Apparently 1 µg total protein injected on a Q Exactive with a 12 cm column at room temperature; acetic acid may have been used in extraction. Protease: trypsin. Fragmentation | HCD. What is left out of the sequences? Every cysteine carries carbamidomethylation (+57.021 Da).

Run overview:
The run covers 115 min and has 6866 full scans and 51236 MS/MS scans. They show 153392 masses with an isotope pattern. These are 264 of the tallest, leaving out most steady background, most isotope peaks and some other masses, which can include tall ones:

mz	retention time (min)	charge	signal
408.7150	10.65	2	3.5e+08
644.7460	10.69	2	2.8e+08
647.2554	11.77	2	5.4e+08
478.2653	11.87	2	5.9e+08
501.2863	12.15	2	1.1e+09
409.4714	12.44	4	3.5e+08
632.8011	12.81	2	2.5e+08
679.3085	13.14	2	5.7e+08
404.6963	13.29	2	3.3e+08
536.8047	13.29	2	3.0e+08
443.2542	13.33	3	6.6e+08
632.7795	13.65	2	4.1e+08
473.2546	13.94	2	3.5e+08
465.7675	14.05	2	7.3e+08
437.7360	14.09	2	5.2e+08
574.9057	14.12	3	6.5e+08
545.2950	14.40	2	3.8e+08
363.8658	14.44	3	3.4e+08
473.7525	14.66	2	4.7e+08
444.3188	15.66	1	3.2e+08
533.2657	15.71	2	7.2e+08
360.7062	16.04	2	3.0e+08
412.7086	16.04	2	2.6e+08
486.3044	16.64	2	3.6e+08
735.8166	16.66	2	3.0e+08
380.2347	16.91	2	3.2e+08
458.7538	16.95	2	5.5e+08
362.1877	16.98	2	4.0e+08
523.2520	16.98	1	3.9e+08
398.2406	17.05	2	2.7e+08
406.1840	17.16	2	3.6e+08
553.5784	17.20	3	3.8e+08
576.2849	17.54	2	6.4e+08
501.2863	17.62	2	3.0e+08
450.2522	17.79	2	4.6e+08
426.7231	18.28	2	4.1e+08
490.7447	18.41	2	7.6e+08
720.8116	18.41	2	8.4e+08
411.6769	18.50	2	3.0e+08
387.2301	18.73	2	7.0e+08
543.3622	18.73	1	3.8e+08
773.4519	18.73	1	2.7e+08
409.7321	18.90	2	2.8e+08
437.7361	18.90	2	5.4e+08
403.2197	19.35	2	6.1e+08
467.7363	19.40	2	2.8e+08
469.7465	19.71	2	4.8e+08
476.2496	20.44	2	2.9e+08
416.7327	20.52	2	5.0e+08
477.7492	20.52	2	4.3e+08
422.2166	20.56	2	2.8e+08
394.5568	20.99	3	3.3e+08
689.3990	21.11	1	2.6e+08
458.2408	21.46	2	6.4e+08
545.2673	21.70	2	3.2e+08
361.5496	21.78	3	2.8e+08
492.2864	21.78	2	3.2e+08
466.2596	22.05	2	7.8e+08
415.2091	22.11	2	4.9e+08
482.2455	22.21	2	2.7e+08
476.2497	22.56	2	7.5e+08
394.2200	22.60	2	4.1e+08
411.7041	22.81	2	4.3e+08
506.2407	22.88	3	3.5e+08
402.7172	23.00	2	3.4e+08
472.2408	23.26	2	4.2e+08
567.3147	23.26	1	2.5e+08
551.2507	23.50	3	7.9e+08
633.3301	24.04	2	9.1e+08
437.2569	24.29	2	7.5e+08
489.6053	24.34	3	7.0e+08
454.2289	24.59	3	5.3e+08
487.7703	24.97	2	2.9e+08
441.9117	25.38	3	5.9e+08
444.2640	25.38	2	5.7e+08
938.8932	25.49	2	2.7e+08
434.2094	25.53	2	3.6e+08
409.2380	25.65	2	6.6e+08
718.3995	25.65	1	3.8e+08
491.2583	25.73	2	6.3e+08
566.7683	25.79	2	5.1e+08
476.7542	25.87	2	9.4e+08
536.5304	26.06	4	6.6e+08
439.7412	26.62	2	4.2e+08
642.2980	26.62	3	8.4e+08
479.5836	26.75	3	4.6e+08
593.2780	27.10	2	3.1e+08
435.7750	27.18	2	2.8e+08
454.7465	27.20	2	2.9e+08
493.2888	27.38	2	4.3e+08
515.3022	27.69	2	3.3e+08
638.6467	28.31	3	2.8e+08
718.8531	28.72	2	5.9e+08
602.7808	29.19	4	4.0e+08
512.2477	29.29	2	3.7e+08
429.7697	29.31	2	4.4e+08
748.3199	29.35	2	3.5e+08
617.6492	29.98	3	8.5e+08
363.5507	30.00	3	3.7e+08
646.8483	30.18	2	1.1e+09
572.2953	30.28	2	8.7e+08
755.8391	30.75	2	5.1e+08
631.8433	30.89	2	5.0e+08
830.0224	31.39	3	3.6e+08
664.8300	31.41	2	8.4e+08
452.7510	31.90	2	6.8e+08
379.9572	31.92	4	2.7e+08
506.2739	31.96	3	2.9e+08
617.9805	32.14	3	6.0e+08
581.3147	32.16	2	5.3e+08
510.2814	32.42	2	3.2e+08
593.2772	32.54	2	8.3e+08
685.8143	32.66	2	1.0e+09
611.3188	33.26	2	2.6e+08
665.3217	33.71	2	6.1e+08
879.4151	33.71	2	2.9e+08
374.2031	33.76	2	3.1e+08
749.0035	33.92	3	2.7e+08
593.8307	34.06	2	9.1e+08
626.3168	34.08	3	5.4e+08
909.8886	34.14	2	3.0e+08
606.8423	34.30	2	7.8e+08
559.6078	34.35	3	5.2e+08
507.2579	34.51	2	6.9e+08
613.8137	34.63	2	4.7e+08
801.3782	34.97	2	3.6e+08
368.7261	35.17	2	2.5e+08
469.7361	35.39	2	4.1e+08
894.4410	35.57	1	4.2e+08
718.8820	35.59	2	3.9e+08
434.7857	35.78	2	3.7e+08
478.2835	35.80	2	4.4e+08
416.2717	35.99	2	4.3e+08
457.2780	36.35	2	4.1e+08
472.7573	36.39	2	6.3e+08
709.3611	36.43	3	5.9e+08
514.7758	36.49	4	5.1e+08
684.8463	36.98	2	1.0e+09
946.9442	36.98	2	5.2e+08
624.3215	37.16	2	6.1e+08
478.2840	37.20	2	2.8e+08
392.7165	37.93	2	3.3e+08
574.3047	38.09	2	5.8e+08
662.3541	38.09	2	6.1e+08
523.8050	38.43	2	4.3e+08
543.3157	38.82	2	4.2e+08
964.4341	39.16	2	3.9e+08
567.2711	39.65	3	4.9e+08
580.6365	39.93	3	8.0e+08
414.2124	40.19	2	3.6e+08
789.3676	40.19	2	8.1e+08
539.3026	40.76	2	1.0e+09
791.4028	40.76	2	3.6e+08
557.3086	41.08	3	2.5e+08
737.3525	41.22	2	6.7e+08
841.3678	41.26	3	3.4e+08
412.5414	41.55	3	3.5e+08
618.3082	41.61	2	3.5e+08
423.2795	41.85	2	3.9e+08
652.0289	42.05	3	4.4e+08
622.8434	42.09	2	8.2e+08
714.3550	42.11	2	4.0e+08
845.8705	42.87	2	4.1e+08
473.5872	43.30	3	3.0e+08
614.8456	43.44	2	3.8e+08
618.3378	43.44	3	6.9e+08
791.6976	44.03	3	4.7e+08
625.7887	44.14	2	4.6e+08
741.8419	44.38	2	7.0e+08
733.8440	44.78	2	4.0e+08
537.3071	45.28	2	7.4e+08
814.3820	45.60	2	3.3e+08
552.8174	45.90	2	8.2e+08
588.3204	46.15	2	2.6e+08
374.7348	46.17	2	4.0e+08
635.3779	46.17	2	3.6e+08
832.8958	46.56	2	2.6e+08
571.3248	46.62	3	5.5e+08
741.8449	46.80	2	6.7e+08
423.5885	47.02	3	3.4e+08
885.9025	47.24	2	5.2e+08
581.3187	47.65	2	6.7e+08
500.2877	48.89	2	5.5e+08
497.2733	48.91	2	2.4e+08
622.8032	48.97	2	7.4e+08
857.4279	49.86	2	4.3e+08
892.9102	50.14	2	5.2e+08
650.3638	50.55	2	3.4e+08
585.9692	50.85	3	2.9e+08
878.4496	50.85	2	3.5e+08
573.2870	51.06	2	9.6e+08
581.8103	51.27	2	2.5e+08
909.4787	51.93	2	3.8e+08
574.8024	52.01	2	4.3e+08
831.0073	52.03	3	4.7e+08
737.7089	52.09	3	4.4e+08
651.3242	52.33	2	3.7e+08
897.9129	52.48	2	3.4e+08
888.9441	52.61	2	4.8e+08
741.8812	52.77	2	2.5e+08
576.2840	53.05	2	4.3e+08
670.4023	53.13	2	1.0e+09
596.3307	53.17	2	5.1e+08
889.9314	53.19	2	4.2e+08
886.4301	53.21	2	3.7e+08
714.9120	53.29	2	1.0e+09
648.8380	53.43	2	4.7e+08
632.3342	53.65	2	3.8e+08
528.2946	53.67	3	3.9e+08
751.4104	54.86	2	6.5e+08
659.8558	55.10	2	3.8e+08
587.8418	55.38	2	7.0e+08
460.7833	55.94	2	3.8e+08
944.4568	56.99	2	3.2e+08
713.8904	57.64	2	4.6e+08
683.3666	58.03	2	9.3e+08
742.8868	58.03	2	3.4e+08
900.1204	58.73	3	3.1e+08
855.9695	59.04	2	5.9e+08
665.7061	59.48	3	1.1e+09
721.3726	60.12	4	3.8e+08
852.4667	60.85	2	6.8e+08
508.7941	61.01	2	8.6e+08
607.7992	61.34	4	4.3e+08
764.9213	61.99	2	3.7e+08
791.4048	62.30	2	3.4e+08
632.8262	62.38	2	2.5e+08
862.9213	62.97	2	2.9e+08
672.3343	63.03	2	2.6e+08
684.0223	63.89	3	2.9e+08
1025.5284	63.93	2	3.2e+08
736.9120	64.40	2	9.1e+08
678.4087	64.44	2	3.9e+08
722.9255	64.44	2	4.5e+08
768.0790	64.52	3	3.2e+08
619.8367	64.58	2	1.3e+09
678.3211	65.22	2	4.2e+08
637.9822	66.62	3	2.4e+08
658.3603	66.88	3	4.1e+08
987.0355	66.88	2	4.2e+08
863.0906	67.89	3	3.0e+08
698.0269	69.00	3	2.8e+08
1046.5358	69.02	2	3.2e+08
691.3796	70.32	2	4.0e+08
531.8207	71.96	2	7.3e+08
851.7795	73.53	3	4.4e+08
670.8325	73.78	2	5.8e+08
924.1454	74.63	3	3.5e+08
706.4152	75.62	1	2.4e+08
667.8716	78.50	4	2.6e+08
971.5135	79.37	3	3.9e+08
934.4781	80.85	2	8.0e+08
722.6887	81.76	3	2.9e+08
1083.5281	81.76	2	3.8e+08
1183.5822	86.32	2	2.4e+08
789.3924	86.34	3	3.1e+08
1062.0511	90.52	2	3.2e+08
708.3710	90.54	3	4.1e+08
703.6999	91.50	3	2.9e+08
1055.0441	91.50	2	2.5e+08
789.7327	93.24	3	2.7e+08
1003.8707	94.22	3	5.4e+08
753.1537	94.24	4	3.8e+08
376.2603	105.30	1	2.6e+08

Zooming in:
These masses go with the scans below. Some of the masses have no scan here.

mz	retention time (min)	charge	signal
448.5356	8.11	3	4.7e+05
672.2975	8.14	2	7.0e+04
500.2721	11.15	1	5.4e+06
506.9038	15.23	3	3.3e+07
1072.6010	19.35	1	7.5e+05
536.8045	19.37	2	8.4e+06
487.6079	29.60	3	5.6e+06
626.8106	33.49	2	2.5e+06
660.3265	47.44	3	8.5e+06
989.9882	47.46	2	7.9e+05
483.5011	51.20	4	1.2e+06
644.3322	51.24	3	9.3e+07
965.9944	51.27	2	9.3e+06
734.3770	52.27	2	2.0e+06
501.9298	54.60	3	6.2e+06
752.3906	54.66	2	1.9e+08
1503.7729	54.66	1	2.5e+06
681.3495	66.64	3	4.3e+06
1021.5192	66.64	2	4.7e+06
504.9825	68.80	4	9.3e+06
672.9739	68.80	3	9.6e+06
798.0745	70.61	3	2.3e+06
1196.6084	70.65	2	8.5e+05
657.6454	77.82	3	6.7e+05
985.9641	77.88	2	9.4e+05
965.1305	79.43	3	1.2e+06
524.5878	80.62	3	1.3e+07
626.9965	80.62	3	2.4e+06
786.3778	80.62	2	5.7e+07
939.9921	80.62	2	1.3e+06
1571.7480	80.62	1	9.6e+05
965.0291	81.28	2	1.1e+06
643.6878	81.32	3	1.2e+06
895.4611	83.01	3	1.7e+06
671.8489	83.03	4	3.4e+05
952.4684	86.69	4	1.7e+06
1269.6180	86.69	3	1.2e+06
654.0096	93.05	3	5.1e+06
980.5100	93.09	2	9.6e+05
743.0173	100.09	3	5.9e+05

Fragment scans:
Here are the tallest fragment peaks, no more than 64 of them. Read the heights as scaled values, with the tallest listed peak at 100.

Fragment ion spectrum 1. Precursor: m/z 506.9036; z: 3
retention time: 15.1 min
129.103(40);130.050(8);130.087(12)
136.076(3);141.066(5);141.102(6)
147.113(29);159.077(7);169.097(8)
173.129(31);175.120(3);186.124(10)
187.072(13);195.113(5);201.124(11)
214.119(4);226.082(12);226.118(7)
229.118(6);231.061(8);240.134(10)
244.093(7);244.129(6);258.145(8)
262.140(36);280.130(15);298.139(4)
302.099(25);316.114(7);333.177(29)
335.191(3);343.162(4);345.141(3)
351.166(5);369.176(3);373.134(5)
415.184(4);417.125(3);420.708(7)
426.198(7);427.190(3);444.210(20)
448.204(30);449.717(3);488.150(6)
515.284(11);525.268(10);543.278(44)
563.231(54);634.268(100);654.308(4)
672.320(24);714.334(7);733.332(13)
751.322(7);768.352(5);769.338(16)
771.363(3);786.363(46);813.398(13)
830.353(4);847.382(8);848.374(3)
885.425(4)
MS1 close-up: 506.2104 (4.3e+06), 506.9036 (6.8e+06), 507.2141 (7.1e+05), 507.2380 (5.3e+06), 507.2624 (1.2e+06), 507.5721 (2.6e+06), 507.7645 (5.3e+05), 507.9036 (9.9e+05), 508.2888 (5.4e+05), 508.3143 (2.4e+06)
Best match: KEGEVENVADDADK
Est. probability: 99%
Lower-ranked matches: nothing close
Assignments:
129.103	y1-H2O
130.087	y1-NH3
147.113	y1
159.077	int(EG-CO)
186.124	int(NV-CO)
187.072	int(EG)
201.124	int(EV-CO)
214.119	int(NV)
226.082	int(EN-H2O)
229.118	int(EV)
231.061	int(DD)
240.134	b2-H2O
244.093	int(EN)
244.129	y2-H2O
258.145	b2
262.140	y2
298.139	b3-NH3
302.099	int(ADD)
316.114	int(EGE)
333.177	y3
343.162	int(VEN)
373.134	int(ADDA)
415.184	y8-H2O 2+
417.125	int(DDAD)
426.198	b4-H2O
444.210	b4
448.204	y4
515.284	a5
525.268	b5-H2O
543.278	b5
563.231	y5
634.268	y6
654.308	b6-H2O
672.320	b6
733.332	y7
768.352	b7-H2O
769.338	b7-NH3
786.363	b7
830.353	y8-NH3
847.382	y8
885.425	b8

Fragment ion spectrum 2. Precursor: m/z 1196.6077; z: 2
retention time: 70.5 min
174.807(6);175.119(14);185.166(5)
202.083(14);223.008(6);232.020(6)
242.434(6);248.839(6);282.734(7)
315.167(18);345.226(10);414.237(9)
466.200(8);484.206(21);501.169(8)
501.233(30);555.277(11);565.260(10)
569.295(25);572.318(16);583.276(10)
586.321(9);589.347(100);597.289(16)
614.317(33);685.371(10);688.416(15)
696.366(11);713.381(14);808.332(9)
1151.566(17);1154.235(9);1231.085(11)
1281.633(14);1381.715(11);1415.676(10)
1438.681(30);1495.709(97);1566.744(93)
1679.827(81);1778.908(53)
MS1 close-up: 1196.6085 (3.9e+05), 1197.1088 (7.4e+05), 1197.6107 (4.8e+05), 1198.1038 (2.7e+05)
Best match: LGESNIVLAGGTENMSMVPFAVR
Est. probability: 99%
Lower-ranked matches: nothing close
Assignments:
175.119	y1
202.083	int(SN)
315.167	int(SNI)
345.226	y3
414.237	int(SNIV)
484.206	b5-NH3
501.233	b5
572.318	y5-NH3
586.321	a6
589.347	y5
597.289	b6-NH3
614.317	b6
688.416	y6
696.366	b7-NH3
713.381	b7
1151.566	y10
1438.681	y13
1495.709	y14
1566.744	y15
1679.827	y16
1778.908	y17

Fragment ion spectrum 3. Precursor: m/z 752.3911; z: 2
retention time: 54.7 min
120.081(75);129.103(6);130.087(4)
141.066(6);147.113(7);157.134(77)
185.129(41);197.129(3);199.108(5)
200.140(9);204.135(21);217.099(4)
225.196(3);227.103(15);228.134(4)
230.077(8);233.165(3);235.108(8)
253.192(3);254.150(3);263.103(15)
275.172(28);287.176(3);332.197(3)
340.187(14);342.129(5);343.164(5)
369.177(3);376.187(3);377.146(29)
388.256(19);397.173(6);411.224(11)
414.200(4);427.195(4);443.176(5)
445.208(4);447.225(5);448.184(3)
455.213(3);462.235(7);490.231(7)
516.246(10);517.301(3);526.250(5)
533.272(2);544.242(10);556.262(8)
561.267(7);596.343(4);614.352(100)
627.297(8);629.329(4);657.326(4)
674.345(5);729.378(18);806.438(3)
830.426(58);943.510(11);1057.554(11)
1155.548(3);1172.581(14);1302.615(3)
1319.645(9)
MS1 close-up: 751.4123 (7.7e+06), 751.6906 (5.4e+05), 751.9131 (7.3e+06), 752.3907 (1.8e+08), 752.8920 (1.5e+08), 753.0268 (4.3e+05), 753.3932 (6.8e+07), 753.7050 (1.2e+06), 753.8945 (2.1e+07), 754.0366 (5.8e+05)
Best match: AIFDNITDPELAGK
Est. probability: 99%
Lower-ranked matches: nothing close
Assignments:
120.081	immonium F
129.103	y1-H2O
130.087	y1-NH3
147.113	y1
157.134	a2
185.129	b2
199.108	int(PE-CO)
200.140	int(NI-CO)
204.135	y2
227.103	int(PE)
228.134	int(NI)
230.077	int(DN)
235.108	int(FD-CO)
263.103	int(FD)
275.172	y3
332.197	b3
340.187	int(PEL)
342.129	int(DPE)
343.164	int(DNI)
376.187	int(IFD)
377.146	int(FDN)
388.256	y4
411.224	int(PELA)
443.176	int(TDPE)
447.225	b4
455.213	int(DPEL)
490.231	int(IFDN)
517.301	y5
533.272	a5
544.242	b5-NH3
561.267	b5
596.343	y6-H2O
614.352	y6
657.326	b6-NH3
674.345	b6
729.378	y7
830.426	y8
943.510	y9
1057.554	y10
1155.548	y11-NH3
1172.581	y11
1302.615	y12-NH3
1319.645	y12

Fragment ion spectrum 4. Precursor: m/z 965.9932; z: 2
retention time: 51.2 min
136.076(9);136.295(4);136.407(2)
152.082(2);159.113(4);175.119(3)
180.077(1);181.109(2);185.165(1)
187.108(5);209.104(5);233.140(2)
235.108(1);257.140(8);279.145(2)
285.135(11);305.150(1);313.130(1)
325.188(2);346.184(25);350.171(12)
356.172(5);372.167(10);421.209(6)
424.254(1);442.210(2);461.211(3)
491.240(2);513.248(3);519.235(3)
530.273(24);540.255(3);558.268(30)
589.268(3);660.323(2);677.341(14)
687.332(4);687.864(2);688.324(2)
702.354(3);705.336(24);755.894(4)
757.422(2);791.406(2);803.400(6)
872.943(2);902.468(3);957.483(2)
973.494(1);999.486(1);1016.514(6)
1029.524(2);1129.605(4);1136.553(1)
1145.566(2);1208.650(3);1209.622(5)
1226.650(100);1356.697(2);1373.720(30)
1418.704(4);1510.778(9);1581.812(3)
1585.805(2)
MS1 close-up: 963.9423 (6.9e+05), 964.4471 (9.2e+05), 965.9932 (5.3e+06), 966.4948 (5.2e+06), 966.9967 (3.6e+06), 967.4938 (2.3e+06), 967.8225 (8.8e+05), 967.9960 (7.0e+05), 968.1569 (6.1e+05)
Best match: SVYAHFPINVTLQDGNR
Est. probability: 99%
Lower-ranked matches: nothing close
Assignments:
136.076	immonium Y
159.113	a2
175.119	y1
181.109	int(AH-CO)
187.108	b2
209.104	int(AH)
235.108	int(YA)
257.140	int(HF-CO)
285.135	int(HF)
325.188	int(PIN)
346.184	y3
350.171	b3
356.172	int(AHF)
372.167	int(YAH)
421.209	b4
424.254	int(PINV)
461.211	y4
519.235	int(YAHF)
530.273	a5
540.255	b5-H2O
558.268	b5
589.268	y5
677.341	a6
687.332	b6-H2O
702.354	y6
705.336	b6
755.894	y13 2+
791.406	y14 2+
803.400	y7
872.943	y15 2+
902.468	y8
957.483	precursor-NH3 2+
999.486	y9-NH3
1016.514	y9
1029.524	b9
1129.605	y10
1208.650	y11-H2O
1209.622	y11-NH3
1226.650	y11
1356.697	y12-NH3
1373.720	y12
1510.778	y13
1581.812	y14
1585.805	b14

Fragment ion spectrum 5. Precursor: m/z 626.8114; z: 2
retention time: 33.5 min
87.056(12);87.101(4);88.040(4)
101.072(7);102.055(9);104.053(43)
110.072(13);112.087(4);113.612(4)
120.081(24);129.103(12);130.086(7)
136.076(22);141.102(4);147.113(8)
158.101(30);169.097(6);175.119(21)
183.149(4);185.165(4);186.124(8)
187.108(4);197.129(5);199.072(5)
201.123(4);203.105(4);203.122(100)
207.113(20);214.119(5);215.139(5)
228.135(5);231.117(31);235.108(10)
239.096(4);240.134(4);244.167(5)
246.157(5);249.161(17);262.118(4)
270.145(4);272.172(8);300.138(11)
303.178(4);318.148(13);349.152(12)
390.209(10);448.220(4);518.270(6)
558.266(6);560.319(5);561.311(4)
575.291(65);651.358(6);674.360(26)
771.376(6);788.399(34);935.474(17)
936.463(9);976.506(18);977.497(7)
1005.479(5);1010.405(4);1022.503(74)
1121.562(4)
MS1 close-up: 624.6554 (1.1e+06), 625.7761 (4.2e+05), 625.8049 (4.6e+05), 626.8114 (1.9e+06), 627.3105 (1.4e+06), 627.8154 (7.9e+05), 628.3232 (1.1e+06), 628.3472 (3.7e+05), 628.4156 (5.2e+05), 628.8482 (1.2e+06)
Best match: MVSFNVGQSGAR
Est. probability: 99%
Lower-ranked matches: nothing close
Assignments:
87.056	immonium N
101.072	immonium Q
104.053	immonium M
112.087	immonium R-NH3
120.081	immonium F
169.097	int(VS-H2O)
175.119	y1
186.124	int(NV-CO)
187.108	int(VS)
203.122	a2
207.113	int(SF-CO)
214.119	int(NV)
231.117	b2
235.108	int(SF)
246.157	y2
262.118	int(FN)
300.138	b3-H2O
303.178	y3
318.148	b3
349.152	int(SFN)
390.209	y4
448.220	int(VSFN)
518.270	y5
558.266	y6-NH3
575.291	y6
674.360	y7
771.376	y8-NH3
788.399	y8
935.474	y9
1005.479	y10-NH3
1022.503	y10
1121.562	y11

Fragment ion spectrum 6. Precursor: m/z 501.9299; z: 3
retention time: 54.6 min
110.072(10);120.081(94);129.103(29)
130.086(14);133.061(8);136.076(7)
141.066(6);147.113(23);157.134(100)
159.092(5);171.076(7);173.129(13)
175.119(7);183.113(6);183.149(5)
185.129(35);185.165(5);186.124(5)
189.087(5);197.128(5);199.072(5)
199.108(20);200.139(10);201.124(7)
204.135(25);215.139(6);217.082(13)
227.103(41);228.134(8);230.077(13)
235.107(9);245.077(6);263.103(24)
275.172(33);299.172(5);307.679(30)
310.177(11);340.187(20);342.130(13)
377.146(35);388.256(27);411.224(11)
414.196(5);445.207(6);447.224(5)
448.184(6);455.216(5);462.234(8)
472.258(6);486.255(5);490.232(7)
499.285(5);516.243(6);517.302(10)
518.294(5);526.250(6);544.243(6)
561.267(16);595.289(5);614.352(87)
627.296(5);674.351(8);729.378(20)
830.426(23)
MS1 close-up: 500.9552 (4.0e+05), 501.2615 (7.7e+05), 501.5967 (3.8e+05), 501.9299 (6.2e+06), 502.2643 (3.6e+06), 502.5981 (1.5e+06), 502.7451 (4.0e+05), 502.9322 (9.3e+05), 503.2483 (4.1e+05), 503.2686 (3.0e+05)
Same neutral mass as scan 3, at another charge and at about the same time. The peaks in common include that scan's y1, y2, y3, y4, y5, y6, y7 and y8.
Best match: AIFDNITDPELAGK
Est. probability: 99%
Lower-ranked matches: nothing close
Assignments:
120.081	immonium F
129.103	y1-H2O
130.086	y1-NH3
147.113	y1
157.134	a2
185.129	b2
186.124	y2-H2O
189.087	int(TD-CO)
197.128	int(IT-H2O)
199.072	int(TD-H2O)
199.108	int(PE-CO)
200.139	int(NI-CO)
204.135	y2
215.139	int(IT)
217.082	int(TD)
227.103	int(PE)
228.134	int(NI)
230.077	int(DN)
235.107	int(FD-CO)
263.103	int(FD)
275.172	y3
307.679	y6 2+
340.187	int(PEL)
342.130	int(DPE)
377.146	int(FDN)
388.256	y4
411.224	int(PELA)
447.224	b4
455.216	int(DPEL)
472.258	y9 2+
490.232	int(IFDN)
499.285	y5-H2O
517.302	y5
544.243	b5-NH3
561.267	b5
614.352	y6
674.351	b6
729.378	y7
830.426	y8

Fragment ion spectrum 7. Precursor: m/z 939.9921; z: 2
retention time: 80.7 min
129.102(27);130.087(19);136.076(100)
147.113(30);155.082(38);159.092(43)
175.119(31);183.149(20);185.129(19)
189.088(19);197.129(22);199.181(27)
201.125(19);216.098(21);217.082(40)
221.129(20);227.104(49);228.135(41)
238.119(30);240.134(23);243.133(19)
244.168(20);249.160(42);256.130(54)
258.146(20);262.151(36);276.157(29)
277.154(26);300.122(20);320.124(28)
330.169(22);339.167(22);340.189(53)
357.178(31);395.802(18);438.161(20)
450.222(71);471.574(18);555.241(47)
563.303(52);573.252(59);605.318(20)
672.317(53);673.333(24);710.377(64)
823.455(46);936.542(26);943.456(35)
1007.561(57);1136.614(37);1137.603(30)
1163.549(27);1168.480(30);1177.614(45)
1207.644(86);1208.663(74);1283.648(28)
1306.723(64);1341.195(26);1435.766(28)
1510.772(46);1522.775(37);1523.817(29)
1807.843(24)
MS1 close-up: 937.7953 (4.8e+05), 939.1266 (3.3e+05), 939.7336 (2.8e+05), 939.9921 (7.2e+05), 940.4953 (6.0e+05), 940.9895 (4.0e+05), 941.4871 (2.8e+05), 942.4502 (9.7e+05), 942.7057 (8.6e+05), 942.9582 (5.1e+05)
Best match: PGTTSEVAEAILFLSSEK
Est. probability: 99%
Lower-ranked matches: nothing close
Assignments:
129.102	y1-H2O
130.087	y1-NH3
147.113	y1
155.082	b2
185.129	int(AI)
189.088	int(TS)
201.125	int(LS)
217.082	int(SE)
228.135	a3
238.119	b3-H2O
256.130	b3
258.146	y2-H2O
276.157	y2
339.167	b4-H2O
357.178	b4
450.222	y4
555.241	b6-H2O
563.303	y5
573.252	b6
672.317	b7
710.377	y6
823.455	y7
936.542	y8
1007.561	y9
1136.614	y10
1207.644	y11
1306.723	y12
1435.766	y13
1522.775	y14

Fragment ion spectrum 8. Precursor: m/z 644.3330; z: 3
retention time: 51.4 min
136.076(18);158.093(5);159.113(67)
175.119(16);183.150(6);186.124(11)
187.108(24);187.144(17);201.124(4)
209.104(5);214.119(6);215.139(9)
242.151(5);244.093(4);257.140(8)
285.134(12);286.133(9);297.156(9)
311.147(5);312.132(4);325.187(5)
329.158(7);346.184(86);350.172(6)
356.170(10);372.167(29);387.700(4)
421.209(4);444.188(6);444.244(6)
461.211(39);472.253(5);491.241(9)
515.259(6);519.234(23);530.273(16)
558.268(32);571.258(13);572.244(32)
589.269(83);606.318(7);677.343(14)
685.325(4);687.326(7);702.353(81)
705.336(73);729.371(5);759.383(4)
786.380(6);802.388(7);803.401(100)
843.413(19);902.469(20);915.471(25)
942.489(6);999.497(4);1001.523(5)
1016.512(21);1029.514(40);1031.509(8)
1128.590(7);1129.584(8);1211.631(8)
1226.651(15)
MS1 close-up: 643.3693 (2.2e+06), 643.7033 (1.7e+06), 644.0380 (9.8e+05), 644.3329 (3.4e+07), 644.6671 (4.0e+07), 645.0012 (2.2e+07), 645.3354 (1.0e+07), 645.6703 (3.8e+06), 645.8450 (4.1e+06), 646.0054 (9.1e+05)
Same neutral mass as scan 4, in a different charge state and at about the same time. Shared peaks include scan 4's y3, y4, y5, y6, y7, y8, y9 and y11.
Best match: SVYAHFPINVTLQDGNR
Est. probability: 99%
Lower-ranked matches: nothing close
Assignments:
136.076	immonium Y
158.093	y1-NH3
159.113	a2
175.119	y1
186.124	int(NV-CO)
187.108	b2
187.144	int(TL-CO)
201.124	int(VT)
209.104	int(AH)
214.119	int(NV)
215.139	int(TL)
242.151	int(LQ)
244.093	int(QD)
257.140	int(HF-CO)
285.134	int(HF)
286.133	y5-H2O 2+
325.187	int(PIN)
329.158	y3-NH3
346.184	y3
350.172	b3
356.170	int(AHF)
372.167	int(YAH)
421.209	b4
444.188	y4-NH3
461.211	y4
472.253	int(FPIN)
515.259	b9 2+
519.234	int(YAHF)
530.273	a5
558.268	b5
571.258	y5-H2O
572.244	y5-NH3
589.269	y5
606.318	b11-H2O 2+
677.343	a6
685.325	y6-NH3
687.326	b6-H2O
702.353	y6
705.336	b6
786.380	y7-NH3
802.388	b7
803.401	y7
902.469	y8
915.471	b8
1001.523	a9
1016.512	y9
1029.514	b9
1128.590	b10
1129.584	b10 13C
1211.631	b11-H2O
1226.651	y11

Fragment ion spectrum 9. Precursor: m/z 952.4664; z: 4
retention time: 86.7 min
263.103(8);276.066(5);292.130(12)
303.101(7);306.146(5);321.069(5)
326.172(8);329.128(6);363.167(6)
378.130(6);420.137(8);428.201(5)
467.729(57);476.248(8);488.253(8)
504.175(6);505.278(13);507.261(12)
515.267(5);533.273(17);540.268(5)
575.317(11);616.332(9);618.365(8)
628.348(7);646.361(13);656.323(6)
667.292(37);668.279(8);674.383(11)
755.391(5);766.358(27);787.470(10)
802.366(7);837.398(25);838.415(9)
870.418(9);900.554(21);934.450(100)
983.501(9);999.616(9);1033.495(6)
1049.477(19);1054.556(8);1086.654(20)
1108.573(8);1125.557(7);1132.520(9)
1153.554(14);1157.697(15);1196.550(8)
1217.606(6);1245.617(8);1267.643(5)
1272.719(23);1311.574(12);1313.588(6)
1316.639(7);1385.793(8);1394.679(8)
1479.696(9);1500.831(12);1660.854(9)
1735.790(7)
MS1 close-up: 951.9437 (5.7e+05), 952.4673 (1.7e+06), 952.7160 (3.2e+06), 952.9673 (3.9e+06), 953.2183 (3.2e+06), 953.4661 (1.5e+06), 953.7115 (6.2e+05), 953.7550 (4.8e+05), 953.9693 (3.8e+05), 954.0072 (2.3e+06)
Best match: AYGAGLLSSFGELQYALSDKPEVVDFDPAVCCVTK
Est. probability: 99%
Lower-ranked matches: nothing close
Assignments:
263.103	int(DF)
292.130	b3
321.069	int(CC)
326.172	int(PEV)
363.167	b4
378.130	int(DFD)
420.137	int(VCC)
467.729	y8 2+
476.248	int(LQYA)
505.278	a6
507.261	y4
515.267	b6-H2O
533.273	b6
540.268	int(PEVVD)
618.365	a7
628.348	b7-H2O
646.361	b7
667.292	y5
766.358	y6
837.398	y7
934.450	y8
1033.495	y18 2+
1049.477	y9
1125.557	a12
1153.554	b12
1196.550	y10
1311.574	y11

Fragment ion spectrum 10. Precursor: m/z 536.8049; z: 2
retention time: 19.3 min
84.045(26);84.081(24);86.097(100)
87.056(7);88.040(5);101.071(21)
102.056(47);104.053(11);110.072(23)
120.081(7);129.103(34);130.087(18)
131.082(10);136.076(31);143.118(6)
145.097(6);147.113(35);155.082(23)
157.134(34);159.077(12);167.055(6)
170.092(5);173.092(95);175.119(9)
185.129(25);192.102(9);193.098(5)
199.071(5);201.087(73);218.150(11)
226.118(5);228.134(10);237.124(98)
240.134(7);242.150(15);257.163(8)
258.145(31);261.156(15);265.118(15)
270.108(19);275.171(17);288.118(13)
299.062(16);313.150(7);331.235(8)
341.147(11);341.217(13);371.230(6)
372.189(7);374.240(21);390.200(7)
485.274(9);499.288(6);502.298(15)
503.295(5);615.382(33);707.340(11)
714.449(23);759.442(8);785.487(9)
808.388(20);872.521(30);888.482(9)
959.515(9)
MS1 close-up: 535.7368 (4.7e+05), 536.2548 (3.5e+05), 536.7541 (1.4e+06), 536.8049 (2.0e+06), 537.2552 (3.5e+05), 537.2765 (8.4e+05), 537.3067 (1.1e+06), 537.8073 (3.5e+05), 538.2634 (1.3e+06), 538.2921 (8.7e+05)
Best match: AESAVLQVQK
Est. probability: 99%
Lower-ranked matches: nothing close
Assignments:
84.045	immonium E-H2O
84.081	immonium K-NH3
86.097	immonium L/I
101.071	immonium Q
102.056	immonium E
129.103	y1-H2O
130.087	y1-NH3
131.082	int(SA-CO)
147.113	y1
159.077	int(SA)
173.092	a2
201.087	b2
228.134	int(QV)
242.150	int(LQ)
257.163	y2-H2O
258.145	y2-NH3
270.108	b3-H2O
275.171	y2
288.118	b3
341.147	b4-H2O
341.217	int(VLQ)
371.230	int(SAVL)
374.240	y3
485.274	y4-NH3
502.298	y4
615.382	y5
714.449	y6
785.487	y7
872.521	y8

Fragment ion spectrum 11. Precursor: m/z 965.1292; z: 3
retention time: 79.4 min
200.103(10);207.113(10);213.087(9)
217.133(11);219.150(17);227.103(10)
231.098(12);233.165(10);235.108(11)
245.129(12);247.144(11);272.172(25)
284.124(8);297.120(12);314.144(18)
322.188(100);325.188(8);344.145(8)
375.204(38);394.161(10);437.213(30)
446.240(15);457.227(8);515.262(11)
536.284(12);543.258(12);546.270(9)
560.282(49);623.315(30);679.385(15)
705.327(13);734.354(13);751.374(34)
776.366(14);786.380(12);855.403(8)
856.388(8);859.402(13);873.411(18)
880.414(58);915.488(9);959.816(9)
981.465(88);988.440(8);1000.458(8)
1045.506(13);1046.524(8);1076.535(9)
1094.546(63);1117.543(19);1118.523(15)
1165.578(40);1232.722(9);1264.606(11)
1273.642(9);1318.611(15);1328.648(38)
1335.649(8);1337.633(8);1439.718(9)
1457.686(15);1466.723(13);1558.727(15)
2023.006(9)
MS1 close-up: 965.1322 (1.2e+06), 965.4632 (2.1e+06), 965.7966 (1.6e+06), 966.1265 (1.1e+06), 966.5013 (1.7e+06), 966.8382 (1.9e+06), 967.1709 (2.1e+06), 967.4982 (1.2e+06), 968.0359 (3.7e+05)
Best match: FVQANPESPFFATEYALTEQSVDFR
Est. probability: 99%
Lower-ranked matches: nothing close
Assignments:
200.103	int(QA)
207.113	int(YA-CO)
213.087	int(TE-H2O)
217.133	int(PF-CO)
219.150	a2
227.103	int(PE)
231.098	int(TE)
235.108	int(YA)
245.129	int(PF)
247.144	b2
314.144	int(QAN)
322.188	y2
375.204	b3
394.161	int(TEY)
437.213	y3
446.240	b4
536.284	y4
543.258	b5-NH3
560.282	b5
623.315	y5
705.327	int(PESPFF)
734.354	y6-NH3
751.374	y6
786.380	b7
855.403	b8-H2O
856.388	b8-NH3
873.411	b8
880.414	y7
981.465	y8
1045.506	y18-H2O 2+
1076.535	y9-H2O
1094.546	y9
1117.543	b10
1165.578	y10
1264.606	b11
1318.611	b12-NH3
1328.648	y11
1335.649	b12
1457.686	y12
1558.727	y13

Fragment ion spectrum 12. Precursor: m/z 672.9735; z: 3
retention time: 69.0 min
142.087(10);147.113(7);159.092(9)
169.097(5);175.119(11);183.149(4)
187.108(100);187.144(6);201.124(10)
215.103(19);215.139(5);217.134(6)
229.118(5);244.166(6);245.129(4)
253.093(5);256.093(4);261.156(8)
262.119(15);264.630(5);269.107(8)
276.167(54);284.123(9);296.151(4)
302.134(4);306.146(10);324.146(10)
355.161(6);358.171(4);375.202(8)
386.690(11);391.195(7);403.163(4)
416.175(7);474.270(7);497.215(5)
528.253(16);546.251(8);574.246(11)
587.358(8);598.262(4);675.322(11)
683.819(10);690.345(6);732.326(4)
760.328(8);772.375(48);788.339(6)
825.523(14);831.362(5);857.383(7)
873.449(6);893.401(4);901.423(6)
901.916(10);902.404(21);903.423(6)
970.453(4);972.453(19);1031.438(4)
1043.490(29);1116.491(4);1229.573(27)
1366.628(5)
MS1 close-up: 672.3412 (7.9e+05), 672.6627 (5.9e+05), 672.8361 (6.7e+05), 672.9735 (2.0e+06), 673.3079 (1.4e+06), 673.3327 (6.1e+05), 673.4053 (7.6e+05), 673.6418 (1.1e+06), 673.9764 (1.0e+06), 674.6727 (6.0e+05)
Best match: DVSAFMHWAAEPFHDTR
Est. probability: 99%
Lower-ranked matches: nothing close
Assignments:
159.092	immonium W
175.119	y1
187.108	a2
215.103	b2
217.134	int(PF-CO)
245.129	int(PF)
253.093	int(HD)
264.630	y4 2+
269.107	int(MH)
276.167	y2
284.123	b3-H2O
296.151	int(HW-CO)
302.134	b3
306.146	int(SAF)
324.146	int(HW)
355.161	b4-H2O
386.690	y6 2+
391.195	y3
416.175	int(FMH)
497.215	int(PFHD)
528.253	y4
598.262	int(PFHDT)
675.322	y5
683.819	y11 2+
772.375	y6
788.339	b7
893.401	y15-NH3 2+
901.423	y7
901.916	y15 2+
972.453	y8
1043.490	y9
1116.491	b10
1229.573	y10
1366.628	y11

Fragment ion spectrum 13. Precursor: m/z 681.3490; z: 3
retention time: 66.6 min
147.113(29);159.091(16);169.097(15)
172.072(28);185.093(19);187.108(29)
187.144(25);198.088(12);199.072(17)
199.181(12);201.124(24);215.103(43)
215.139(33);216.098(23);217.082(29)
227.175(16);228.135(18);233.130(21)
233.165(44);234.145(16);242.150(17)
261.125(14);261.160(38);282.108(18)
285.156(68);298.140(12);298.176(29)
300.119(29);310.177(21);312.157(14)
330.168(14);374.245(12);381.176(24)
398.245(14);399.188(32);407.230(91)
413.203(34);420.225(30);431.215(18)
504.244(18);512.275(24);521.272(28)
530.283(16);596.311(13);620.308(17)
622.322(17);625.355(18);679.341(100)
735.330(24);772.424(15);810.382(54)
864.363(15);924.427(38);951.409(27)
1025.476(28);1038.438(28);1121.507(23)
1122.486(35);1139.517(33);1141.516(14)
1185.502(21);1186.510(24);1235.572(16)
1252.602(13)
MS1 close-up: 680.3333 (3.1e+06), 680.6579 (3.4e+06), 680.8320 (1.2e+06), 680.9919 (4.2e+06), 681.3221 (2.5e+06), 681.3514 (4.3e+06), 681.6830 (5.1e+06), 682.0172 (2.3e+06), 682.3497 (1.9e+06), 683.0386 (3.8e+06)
Best match: VDTTILFLNTNMGTNPYK
Est. probability: 99%
Lower-ranked matches: nothing close
Assignments:
147.113	y1
187.108	a2
187.144	int(TI-CO)
198.088	int(NT-H2O)
199.072	int(DT-H2O)
199.181	int(IL-CO)
215.103	b2
215.139	int(TI)
216.098	int(NT)
217.082	int(DT)
227.175	int(IL)
228.135	int(LN)
233.130	int(PY-CO)
233.165	int(LF-CO)
261.125	int(PY)
261.160	int(LF)
298.140	b3-H2O
310.177	y2
374.245	int(ILF)
399.188	b4-H2O
407.230	y3
431.215	int(DTTI)
504.244	y4-NH3
512.275	b5-H2O
521.272	y4
530.283	b5
622.322	y5
625.355	b6-H2O
679.341	y6
772.424	b7-H2O
810.382	y7
924.427	y8
1025.476	y9
1121.507	y10-H2O
1122.486	y10-NH3
1139.517	y10
1235.572	y11-NH3
1252.602	y11
Further peaks fit a co-eluting peptide: NGLISEIQFSSEDAEWSK, 3+, precursor 680.66. Ions: b2 172.072, y2 234.145, b3 285.156, y3 420.225, y5 620.308, y6 735.330, y8 951.409, y9 1038.438, y10 1185.502

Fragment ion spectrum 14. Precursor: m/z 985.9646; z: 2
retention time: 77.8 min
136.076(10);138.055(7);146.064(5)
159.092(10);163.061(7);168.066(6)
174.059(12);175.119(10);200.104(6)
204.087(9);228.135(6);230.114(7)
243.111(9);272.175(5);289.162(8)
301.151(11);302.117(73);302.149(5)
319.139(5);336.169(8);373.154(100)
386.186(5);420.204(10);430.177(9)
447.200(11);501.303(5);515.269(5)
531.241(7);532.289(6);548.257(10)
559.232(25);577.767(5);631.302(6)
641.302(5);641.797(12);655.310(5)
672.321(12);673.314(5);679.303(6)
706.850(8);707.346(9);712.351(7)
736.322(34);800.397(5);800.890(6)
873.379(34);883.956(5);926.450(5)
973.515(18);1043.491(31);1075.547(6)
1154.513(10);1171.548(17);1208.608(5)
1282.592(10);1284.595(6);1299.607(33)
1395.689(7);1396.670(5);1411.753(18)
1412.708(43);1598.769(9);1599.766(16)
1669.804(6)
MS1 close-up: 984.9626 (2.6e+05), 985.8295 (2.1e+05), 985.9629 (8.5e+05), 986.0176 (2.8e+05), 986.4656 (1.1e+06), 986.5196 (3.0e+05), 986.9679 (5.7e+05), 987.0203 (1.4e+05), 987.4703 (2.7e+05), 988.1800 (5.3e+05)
Best match: [+42.0106]-MQAWIQQGLHGMQMGGR
Est. probability: 99%
Lower-ranked matches: nothing close
Assignments:
146.064	a1
159.092	immonium W
174.059	b1
175.119	y1
200.104	int(QA)
289.162	y3
302.117	b2
373.154	b3
386.186	int(QAW)
420.204	y4
531.241	y5-NH3
548.257	y5
559.232	b4
577.767	y11-NH3 2+
641.797	y12-NH3 2+
672.321	b5
679.303	y6
706.850	y13 2+
707.346	y13 2+ 13C
736.322	y7
873.379	y8
1043.491	y10
1154.513	y11-NH3
1171.548	y11
1282.592	y12-NH3
1299.607	y12
1412.708	y13
1598.769	y14
1599.766	y14 13C
1669.804	y15

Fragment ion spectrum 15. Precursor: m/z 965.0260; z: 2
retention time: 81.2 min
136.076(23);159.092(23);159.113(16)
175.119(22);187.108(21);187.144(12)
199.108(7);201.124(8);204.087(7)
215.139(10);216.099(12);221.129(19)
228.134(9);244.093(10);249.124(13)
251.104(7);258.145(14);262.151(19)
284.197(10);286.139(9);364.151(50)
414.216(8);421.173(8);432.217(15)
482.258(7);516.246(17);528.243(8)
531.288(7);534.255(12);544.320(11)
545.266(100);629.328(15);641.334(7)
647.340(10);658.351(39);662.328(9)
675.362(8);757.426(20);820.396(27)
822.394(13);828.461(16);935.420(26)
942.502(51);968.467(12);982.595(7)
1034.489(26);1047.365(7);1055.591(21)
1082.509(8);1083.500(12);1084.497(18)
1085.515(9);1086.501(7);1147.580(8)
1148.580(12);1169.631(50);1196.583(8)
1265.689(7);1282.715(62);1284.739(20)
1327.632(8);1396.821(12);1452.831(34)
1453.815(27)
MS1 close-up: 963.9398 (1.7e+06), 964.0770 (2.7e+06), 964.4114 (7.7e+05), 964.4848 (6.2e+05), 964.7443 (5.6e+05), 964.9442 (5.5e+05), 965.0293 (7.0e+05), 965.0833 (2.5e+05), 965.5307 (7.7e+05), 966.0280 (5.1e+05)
Best match: TFDIGILNINAVLPGESR
Est. probability: 99%
Lower-ranked matches: nothing close
Assignments:
175.119	y1
221.129	a2
228.134	int(LN)
249.124	b2
262.151	y2
284.197	int(IGI)
286.139	int(DIG)
364.151	b3
516.246	b5-H2O
528.243	y5-NH3
534.255	b5
545.266	y5
629.328	b6-H2O
647.340	b6
658.351	y6
757.426	y7
828.461	y8
942.502	y9
1055.591	y10
1169.631	y11
1265.689	y12-NH3
1282.715	y12
1452.831	y14

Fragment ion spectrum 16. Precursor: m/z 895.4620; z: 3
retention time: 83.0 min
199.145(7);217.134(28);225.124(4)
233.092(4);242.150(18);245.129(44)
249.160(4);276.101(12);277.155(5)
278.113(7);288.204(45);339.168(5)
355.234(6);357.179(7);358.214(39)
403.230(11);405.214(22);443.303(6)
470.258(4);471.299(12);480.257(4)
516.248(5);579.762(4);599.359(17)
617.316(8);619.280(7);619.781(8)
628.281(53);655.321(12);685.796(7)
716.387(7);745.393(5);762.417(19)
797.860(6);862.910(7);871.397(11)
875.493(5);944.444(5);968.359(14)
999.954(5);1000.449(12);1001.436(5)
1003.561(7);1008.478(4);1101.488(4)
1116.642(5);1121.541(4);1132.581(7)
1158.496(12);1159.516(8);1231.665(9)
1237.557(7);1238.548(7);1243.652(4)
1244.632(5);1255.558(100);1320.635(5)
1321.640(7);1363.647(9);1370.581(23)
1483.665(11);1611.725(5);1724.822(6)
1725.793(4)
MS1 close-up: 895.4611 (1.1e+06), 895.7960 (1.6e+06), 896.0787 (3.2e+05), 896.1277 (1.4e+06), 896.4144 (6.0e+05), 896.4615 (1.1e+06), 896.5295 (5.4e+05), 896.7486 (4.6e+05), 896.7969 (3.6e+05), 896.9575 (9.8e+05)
Best match: VVPFLLQYLQIDPGTESEHDDLR
Est. probability: 99%
Lower-ranked matches: nothing close
Assignments:
199.145	b2
217.134	int(PF-CO)
242.150	int(LQ)
245.129	int(PF)
249.160	int(YL-CO)
277.155	int(YL)
288.204	y2
355.234	int(LLQ)
357.179	int(QID)
358.214	int(PFL)
403.230	y3
405.214	int(LQY)
470.258	int(LQID)
471.299	int(PFLL)
579.762	y10 2+
599.359	int(PFLLQ)
619.280	y11-H2O 2+
619.781	y11-H2O 2+ 13C
628.281	y11 2+
655.321	y5
685.796	y12 2+
762.417	int(PFLLQY)
797.860	y14-NH3 2+
862.910	y15 2+
871.397	y7
944.444	y16 2+
999.954	y17-NH3 2+
1000.449	y8
1008.478	y17 2+
1101.488	y9
1121.541	y19 2+
1132.581	b20-H2O 2+
1158.496	y10
1237.557	y11-H2O
1238.548	y11-NH3
1255.558	y11
1370.581	y12
1483.665	y13
1611.725	y14
1724.822	y15

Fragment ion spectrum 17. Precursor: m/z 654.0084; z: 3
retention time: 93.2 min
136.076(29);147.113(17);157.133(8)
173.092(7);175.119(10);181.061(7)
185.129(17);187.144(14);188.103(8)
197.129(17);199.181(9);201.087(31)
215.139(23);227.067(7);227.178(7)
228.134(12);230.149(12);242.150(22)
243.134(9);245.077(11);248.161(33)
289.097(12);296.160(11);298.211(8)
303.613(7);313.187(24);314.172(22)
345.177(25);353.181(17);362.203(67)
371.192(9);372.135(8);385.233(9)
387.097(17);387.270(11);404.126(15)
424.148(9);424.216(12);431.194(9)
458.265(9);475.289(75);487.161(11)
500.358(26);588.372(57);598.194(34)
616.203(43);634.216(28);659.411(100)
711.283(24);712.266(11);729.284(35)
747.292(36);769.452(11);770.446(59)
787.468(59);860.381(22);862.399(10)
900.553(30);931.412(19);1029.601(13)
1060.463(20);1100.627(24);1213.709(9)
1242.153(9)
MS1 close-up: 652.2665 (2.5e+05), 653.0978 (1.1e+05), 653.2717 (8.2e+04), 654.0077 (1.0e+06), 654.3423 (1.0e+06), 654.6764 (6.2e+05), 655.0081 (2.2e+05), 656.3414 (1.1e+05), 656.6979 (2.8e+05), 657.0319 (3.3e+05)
Best match: EDCQTLIAELQALLNTK
Est. probability: 99%
Lower-ranked matches: nothing close
Assignments:
147.113	y1
157.133	int(IA-CO)
173.092	y3-NH3 2+
185.129	int(IA)
187.144	int(TL-CO)
197.129	int(TL-H2O)
201.087	int(AE)
215.139	int(TL)
227.067	b2-H2O
228.134	int(LN)
230.149	y2-H2O
242.150	int(LQ)
243.134	int(EL)
245.077	b2
248.161	y2
289.097	int(CQ)
296.160	int(IAE-H2O)
298.211	int(LIA)
313.187	int(LQA)
314.172	int(IAE)
345.177	y3-NH3
353.181	int(ELQ-H2O)
362.203	y3
371.192	int(ELQ)
385.233	y7-H2O 2+
387.097	b3-H2O
404.126	int(DCQ)
458.265	y4-NH3
475.289	y4
588.372	y5
616.203	b5-H2O
634.216	b5
659.411	y6
729.284	b6-H2O
747.292	b6
769.452	y7-H2O
770.446	y7-NH3
787.468	y7
860.381	b7
900.553	y8
931.412	b8
1029.601	y9
1060.463	b9
1100.627	y10
1213.709	y11

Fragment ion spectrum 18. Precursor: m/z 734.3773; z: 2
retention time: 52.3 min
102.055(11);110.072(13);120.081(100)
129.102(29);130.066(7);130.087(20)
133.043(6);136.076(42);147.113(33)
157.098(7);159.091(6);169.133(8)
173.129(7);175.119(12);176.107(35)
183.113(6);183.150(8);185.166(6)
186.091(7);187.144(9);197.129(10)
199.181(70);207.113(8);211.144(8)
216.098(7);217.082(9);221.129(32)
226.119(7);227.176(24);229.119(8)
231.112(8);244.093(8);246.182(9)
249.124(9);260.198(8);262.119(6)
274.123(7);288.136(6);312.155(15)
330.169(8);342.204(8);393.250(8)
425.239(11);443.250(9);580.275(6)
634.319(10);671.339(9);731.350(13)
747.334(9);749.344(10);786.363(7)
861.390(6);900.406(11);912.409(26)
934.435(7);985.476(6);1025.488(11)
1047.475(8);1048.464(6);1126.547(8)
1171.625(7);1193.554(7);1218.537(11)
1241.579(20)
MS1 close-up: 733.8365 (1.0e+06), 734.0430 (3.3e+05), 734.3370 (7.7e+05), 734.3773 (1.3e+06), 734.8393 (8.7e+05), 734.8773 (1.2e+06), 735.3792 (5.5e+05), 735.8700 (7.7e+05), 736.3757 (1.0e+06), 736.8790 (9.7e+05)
Best match: LIDTIYDNEMLK
Est. probability: 99%
Lower-ranked matches: nothing close
Assignments:
102.055	immonium E
129.102	y1-H2O
130.087	y1-NH3
136.076	immonium Y
147.113	y1
199.181	a2
227.176	b2
260.198	y2
312.155	int(IDT-H2O)
330.169	int(IDT)
342.204	b3
425.239	b4-H2O
443.250	b4
634.319	y5
731.350	y6-H2O
749.344	y6
912.409	y7
1025.488	y8
1126.547	y9
1241.579	y10

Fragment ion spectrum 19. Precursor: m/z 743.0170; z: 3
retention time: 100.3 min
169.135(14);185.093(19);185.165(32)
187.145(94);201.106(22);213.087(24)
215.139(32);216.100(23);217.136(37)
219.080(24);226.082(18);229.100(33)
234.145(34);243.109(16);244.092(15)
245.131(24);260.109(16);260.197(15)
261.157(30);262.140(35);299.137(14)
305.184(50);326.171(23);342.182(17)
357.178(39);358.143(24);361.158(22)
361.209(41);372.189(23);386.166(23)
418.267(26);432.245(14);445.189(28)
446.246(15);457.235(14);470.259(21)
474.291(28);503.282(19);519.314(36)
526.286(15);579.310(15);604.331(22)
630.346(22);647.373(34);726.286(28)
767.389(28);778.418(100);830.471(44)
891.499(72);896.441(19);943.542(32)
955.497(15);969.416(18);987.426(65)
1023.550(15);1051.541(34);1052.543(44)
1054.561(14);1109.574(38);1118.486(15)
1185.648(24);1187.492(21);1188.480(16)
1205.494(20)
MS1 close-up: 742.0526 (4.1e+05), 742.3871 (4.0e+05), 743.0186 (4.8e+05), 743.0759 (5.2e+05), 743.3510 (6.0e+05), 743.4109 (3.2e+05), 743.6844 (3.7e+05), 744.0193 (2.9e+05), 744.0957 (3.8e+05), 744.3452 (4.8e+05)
Best match: SPNSPMEPFMSMIMQTLASK
Est. probability: 99%
Lower-ranked matches: nothing close
Assignments:
185.093	b2
234.145	y2
299.137	b3
305.184	y3
358.143	int(PME)
361.158	int(MQT)
386.166	b4
418.267	y4
446.246	y8 2+
519.314	y5
630.346	y6-NH3
647.373	y6
726.286	b7-NH3
778.418	y7
891.499	y8
969.416	b9-H2O
987.426	b9
1109.574	y10
1187.492	b11-H2O
1188.480	b11-NH3
1205.494	b11
Further peaks fit a co-eluting peptide: TIGNAGLDISVNQLNEIIVDK, 3+, precursor 742.74. Ions: b2 215.139, y2 262.140, y3 361.209, y4 474.291, y8 943.542, y10 1185.648

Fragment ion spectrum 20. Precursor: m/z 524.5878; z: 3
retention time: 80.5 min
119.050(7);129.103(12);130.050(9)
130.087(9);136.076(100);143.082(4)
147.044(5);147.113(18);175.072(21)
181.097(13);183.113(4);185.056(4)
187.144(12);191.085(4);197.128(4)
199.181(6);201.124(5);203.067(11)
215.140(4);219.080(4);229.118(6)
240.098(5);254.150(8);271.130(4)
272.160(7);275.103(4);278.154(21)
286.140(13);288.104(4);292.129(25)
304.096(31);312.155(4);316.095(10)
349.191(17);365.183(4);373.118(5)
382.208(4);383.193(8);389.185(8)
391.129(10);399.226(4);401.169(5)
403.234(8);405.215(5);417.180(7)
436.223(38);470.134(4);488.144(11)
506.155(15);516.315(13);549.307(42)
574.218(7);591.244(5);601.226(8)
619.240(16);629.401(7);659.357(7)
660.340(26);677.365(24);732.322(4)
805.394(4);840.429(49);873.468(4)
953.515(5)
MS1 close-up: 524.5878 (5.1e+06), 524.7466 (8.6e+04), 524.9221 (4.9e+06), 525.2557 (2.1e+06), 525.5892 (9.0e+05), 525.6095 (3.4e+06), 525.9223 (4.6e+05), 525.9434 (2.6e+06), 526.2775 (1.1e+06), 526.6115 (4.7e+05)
Best match: DSMGDLIYQLSAMK
Est. probability: 99%
Lower-ranked matches: nothing close
Assignments:
129.103	y1-H2O
130.087	y1-NH3
136.076	immonium Y
147.113	y1
175.072	a2
183.113	int(LS-H2O)
185.056	b2-H2O
191.085	int(SM-CO)
201.124	int(LS)
203.067	b2
219.080	int(SM)
229.118	int(DL)
254.150	int(LSA-H2O)
272.160	int(LSA)
278.154	y2
286.140	int(GDL)
292.129	int(YQ)
304.096	int(MGD)
316.095	b3-H2O
349.191	y3
373.118	b4-H2O
391.129	b4
399.226	int(GDLI)
405.215	int(IYQ)
417.180	int(MGDL)
436.223	y4
488.144	b5-H2O
506.155	b5
549.307	y5
591.244	a6
601.226	b6-H2O
619.240	b6
659.357	y6-H2O
660.340	y6-NH3
677.365	y6
732.322	b7
840.429	y7
953.515	y8

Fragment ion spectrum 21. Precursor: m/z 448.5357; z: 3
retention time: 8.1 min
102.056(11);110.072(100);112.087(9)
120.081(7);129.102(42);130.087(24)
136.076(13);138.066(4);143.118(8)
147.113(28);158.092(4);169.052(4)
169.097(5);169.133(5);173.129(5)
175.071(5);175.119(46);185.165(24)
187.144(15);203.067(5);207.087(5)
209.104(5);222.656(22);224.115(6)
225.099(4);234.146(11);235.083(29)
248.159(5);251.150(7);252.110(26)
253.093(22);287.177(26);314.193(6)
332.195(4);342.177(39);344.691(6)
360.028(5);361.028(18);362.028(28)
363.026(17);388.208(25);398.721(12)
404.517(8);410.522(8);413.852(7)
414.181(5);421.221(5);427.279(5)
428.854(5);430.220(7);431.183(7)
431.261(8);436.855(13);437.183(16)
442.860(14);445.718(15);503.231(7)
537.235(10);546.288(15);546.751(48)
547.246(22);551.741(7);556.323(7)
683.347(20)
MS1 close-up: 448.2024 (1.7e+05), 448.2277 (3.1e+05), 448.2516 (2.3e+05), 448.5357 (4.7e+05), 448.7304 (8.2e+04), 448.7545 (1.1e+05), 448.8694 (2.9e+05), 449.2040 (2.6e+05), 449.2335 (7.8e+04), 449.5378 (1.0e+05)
Best match: NHSDDSDELRR
Est. probability: 99%
Lower-ranked matches: nothing close
Assignments:
102.056	immonium E
110.072	immonium H
112.087	immonium R-NH3
158.092	y1-NH3
175.071	int(SD-CO)
175.119	y1
203.067	int(SD)
207.087	int(HS-H2O)
222.656	y3 2+
224.115	a2
225.099	int(HS)
235.083	b2-NH3
252.110	b2
287.177	y4 2+
314.193	y2-NH3
344.691	y5 2+
388.208	y6 2+
410.522	y10 3+
427.279	y3-NH3
442.860	precursor-NH3 3+
445.718	y7 2+
503.231	y8 2+
546.751	y9 2+
556.323	y4-NH3

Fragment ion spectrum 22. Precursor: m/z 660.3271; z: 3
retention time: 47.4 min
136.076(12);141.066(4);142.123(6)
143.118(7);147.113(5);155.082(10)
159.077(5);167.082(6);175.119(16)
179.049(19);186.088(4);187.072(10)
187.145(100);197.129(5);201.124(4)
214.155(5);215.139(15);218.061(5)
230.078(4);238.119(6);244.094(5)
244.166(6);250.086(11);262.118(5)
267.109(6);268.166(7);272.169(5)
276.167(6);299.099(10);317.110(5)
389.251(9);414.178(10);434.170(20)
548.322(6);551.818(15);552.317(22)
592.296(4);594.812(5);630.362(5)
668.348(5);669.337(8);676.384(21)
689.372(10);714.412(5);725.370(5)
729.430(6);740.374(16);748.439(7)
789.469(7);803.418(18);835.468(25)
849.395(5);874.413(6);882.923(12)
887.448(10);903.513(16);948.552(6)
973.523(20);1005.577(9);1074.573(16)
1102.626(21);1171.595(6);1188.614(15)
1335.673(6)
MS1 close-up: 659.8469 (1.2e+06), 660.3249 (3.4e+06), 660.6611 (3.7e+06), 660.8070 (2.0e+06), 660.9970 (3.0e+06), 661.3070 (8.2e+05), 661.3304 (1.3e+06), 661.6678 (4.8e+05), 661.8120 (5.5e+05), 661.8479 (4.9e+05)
Best match: TIGEENFNTGINHYLTR
Est. probability: 99%
Lower-ranked matches: nothing close
Assignments:
136.076	immonium Y
141.066	int(TG-H2O)
159.077	int(TG)
175.119	y1
187.072	int(GE)
187.145	a2
197.129	b2-H2O
215.139	b2
244.094	int(EN)
244.166	a3
262.118	int(NF)
276.167	y2
389.251	y3
552.317	y4
594.812	y10 2+
668.348	y11 2+
689.372	y5
725.370	y12 2+
803.418	y6
874.413	y15-NH3 2+
882.923	y15 2+
973.523	y8
1074.573	y9
1171.595	y10-NH3
1188.614	y10
1335.673	y11
Further peaks fit a co-eluting peptide: DGGSVNLGMTVIR, 2+, precursor 659.84. Ions: b3 230.078, b4 317.110, y6 676.384, y7 789.469, y8 903.513

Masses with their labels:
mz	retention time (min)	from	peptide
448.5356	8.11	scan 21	NHSDDSDELRR
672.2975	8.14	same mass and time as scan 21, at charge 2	NHSDDSDELRR
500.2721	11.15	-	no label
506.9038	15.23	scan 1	KEGEVENVADDADK
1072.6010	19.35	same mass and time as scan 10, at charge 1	AESAVLQVQK
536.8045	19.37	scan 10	AESAVLQVQK
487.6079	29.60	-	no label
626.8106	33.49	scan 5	MVSFNVGQSGAR
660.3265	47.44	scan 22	TIGEENFNTGINHYLTR
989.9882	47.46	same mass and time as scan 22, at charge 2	TIGEENFNTGINHYLTR
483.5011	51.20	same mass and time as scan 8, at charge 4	SVYAHFPINVTLQDGNR
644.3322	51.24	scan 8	SVYAHFPINVTLQDGNR
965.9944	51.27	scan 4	SVYAHFPINVTLQDGNR
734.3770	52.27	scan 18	LIDTIYDNEMLK
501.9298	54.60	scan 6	AIFDNITDPELAGK
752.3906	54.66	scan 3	AIFDNITDPELAGK
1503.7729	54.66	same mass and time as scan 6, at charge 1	AIFDNITDPELAGK
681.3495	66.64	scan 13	VDTTILFLNTNMGTNPYK
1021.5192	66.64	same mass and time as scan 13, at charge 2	VDTTILFLNTNMGTNPYK
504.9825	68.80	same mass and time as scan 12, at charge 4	DVSAFMHWAAEPFHDTR
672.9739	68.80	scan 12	DVSAFMHWAAEPFHDTR
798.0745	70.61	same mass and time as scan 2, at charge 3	LGESNIVLAGGTENMSMVPFAVR
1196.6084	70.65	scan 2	LGESNIVLAGGTENMSMVPFAVR
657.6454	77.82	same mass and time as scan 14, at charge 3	[+42.0106]-MQAWIQQGLHGMQMGGR
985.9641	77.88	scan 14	[+42.0106]-MQAWIQQGLHGMQMGGR
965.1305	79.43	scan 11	FVQANPESPFFATEYALTEQSVDFR
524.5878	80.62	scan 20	DSMGDLIYQLSAMK
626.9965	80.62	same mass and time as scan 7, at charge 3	PGTTSEVAEAILFLSSEK
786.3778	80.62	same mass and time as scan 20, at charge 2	DSMGDLIYQLSAMK
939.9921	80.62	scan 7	PGTTSEVAEAILFLSSEK
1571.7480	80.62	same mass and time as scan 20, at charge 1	DSMGDLIYQLSAMK
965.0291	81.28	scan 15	TFDIGILNINAVLPGESR
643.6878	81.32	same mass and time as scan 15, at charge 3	TFDIGILNINAVLPGESR
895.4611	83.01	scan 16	VVPFLLQYLQIDPGTESEHDDLR
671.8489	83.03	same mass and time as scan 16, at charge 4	VVPFLLQYLQIDPGTESEHDDLR
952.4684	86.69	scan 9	AYGAGLLSSFGELQYALSDKPEVVDFDPAVCCVTK
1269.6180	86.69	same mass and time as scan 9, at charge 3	AYGAGLLSSFGELQYALSDKPEVVDFDPAVCCVTK
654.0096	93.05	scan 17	EDCQTLIAELQALLNTK
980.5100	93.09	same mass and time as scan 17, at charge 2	EDCQTLIAELQALLNTK
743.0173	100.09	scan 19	SPNSPMEPFMSMIMQTLASK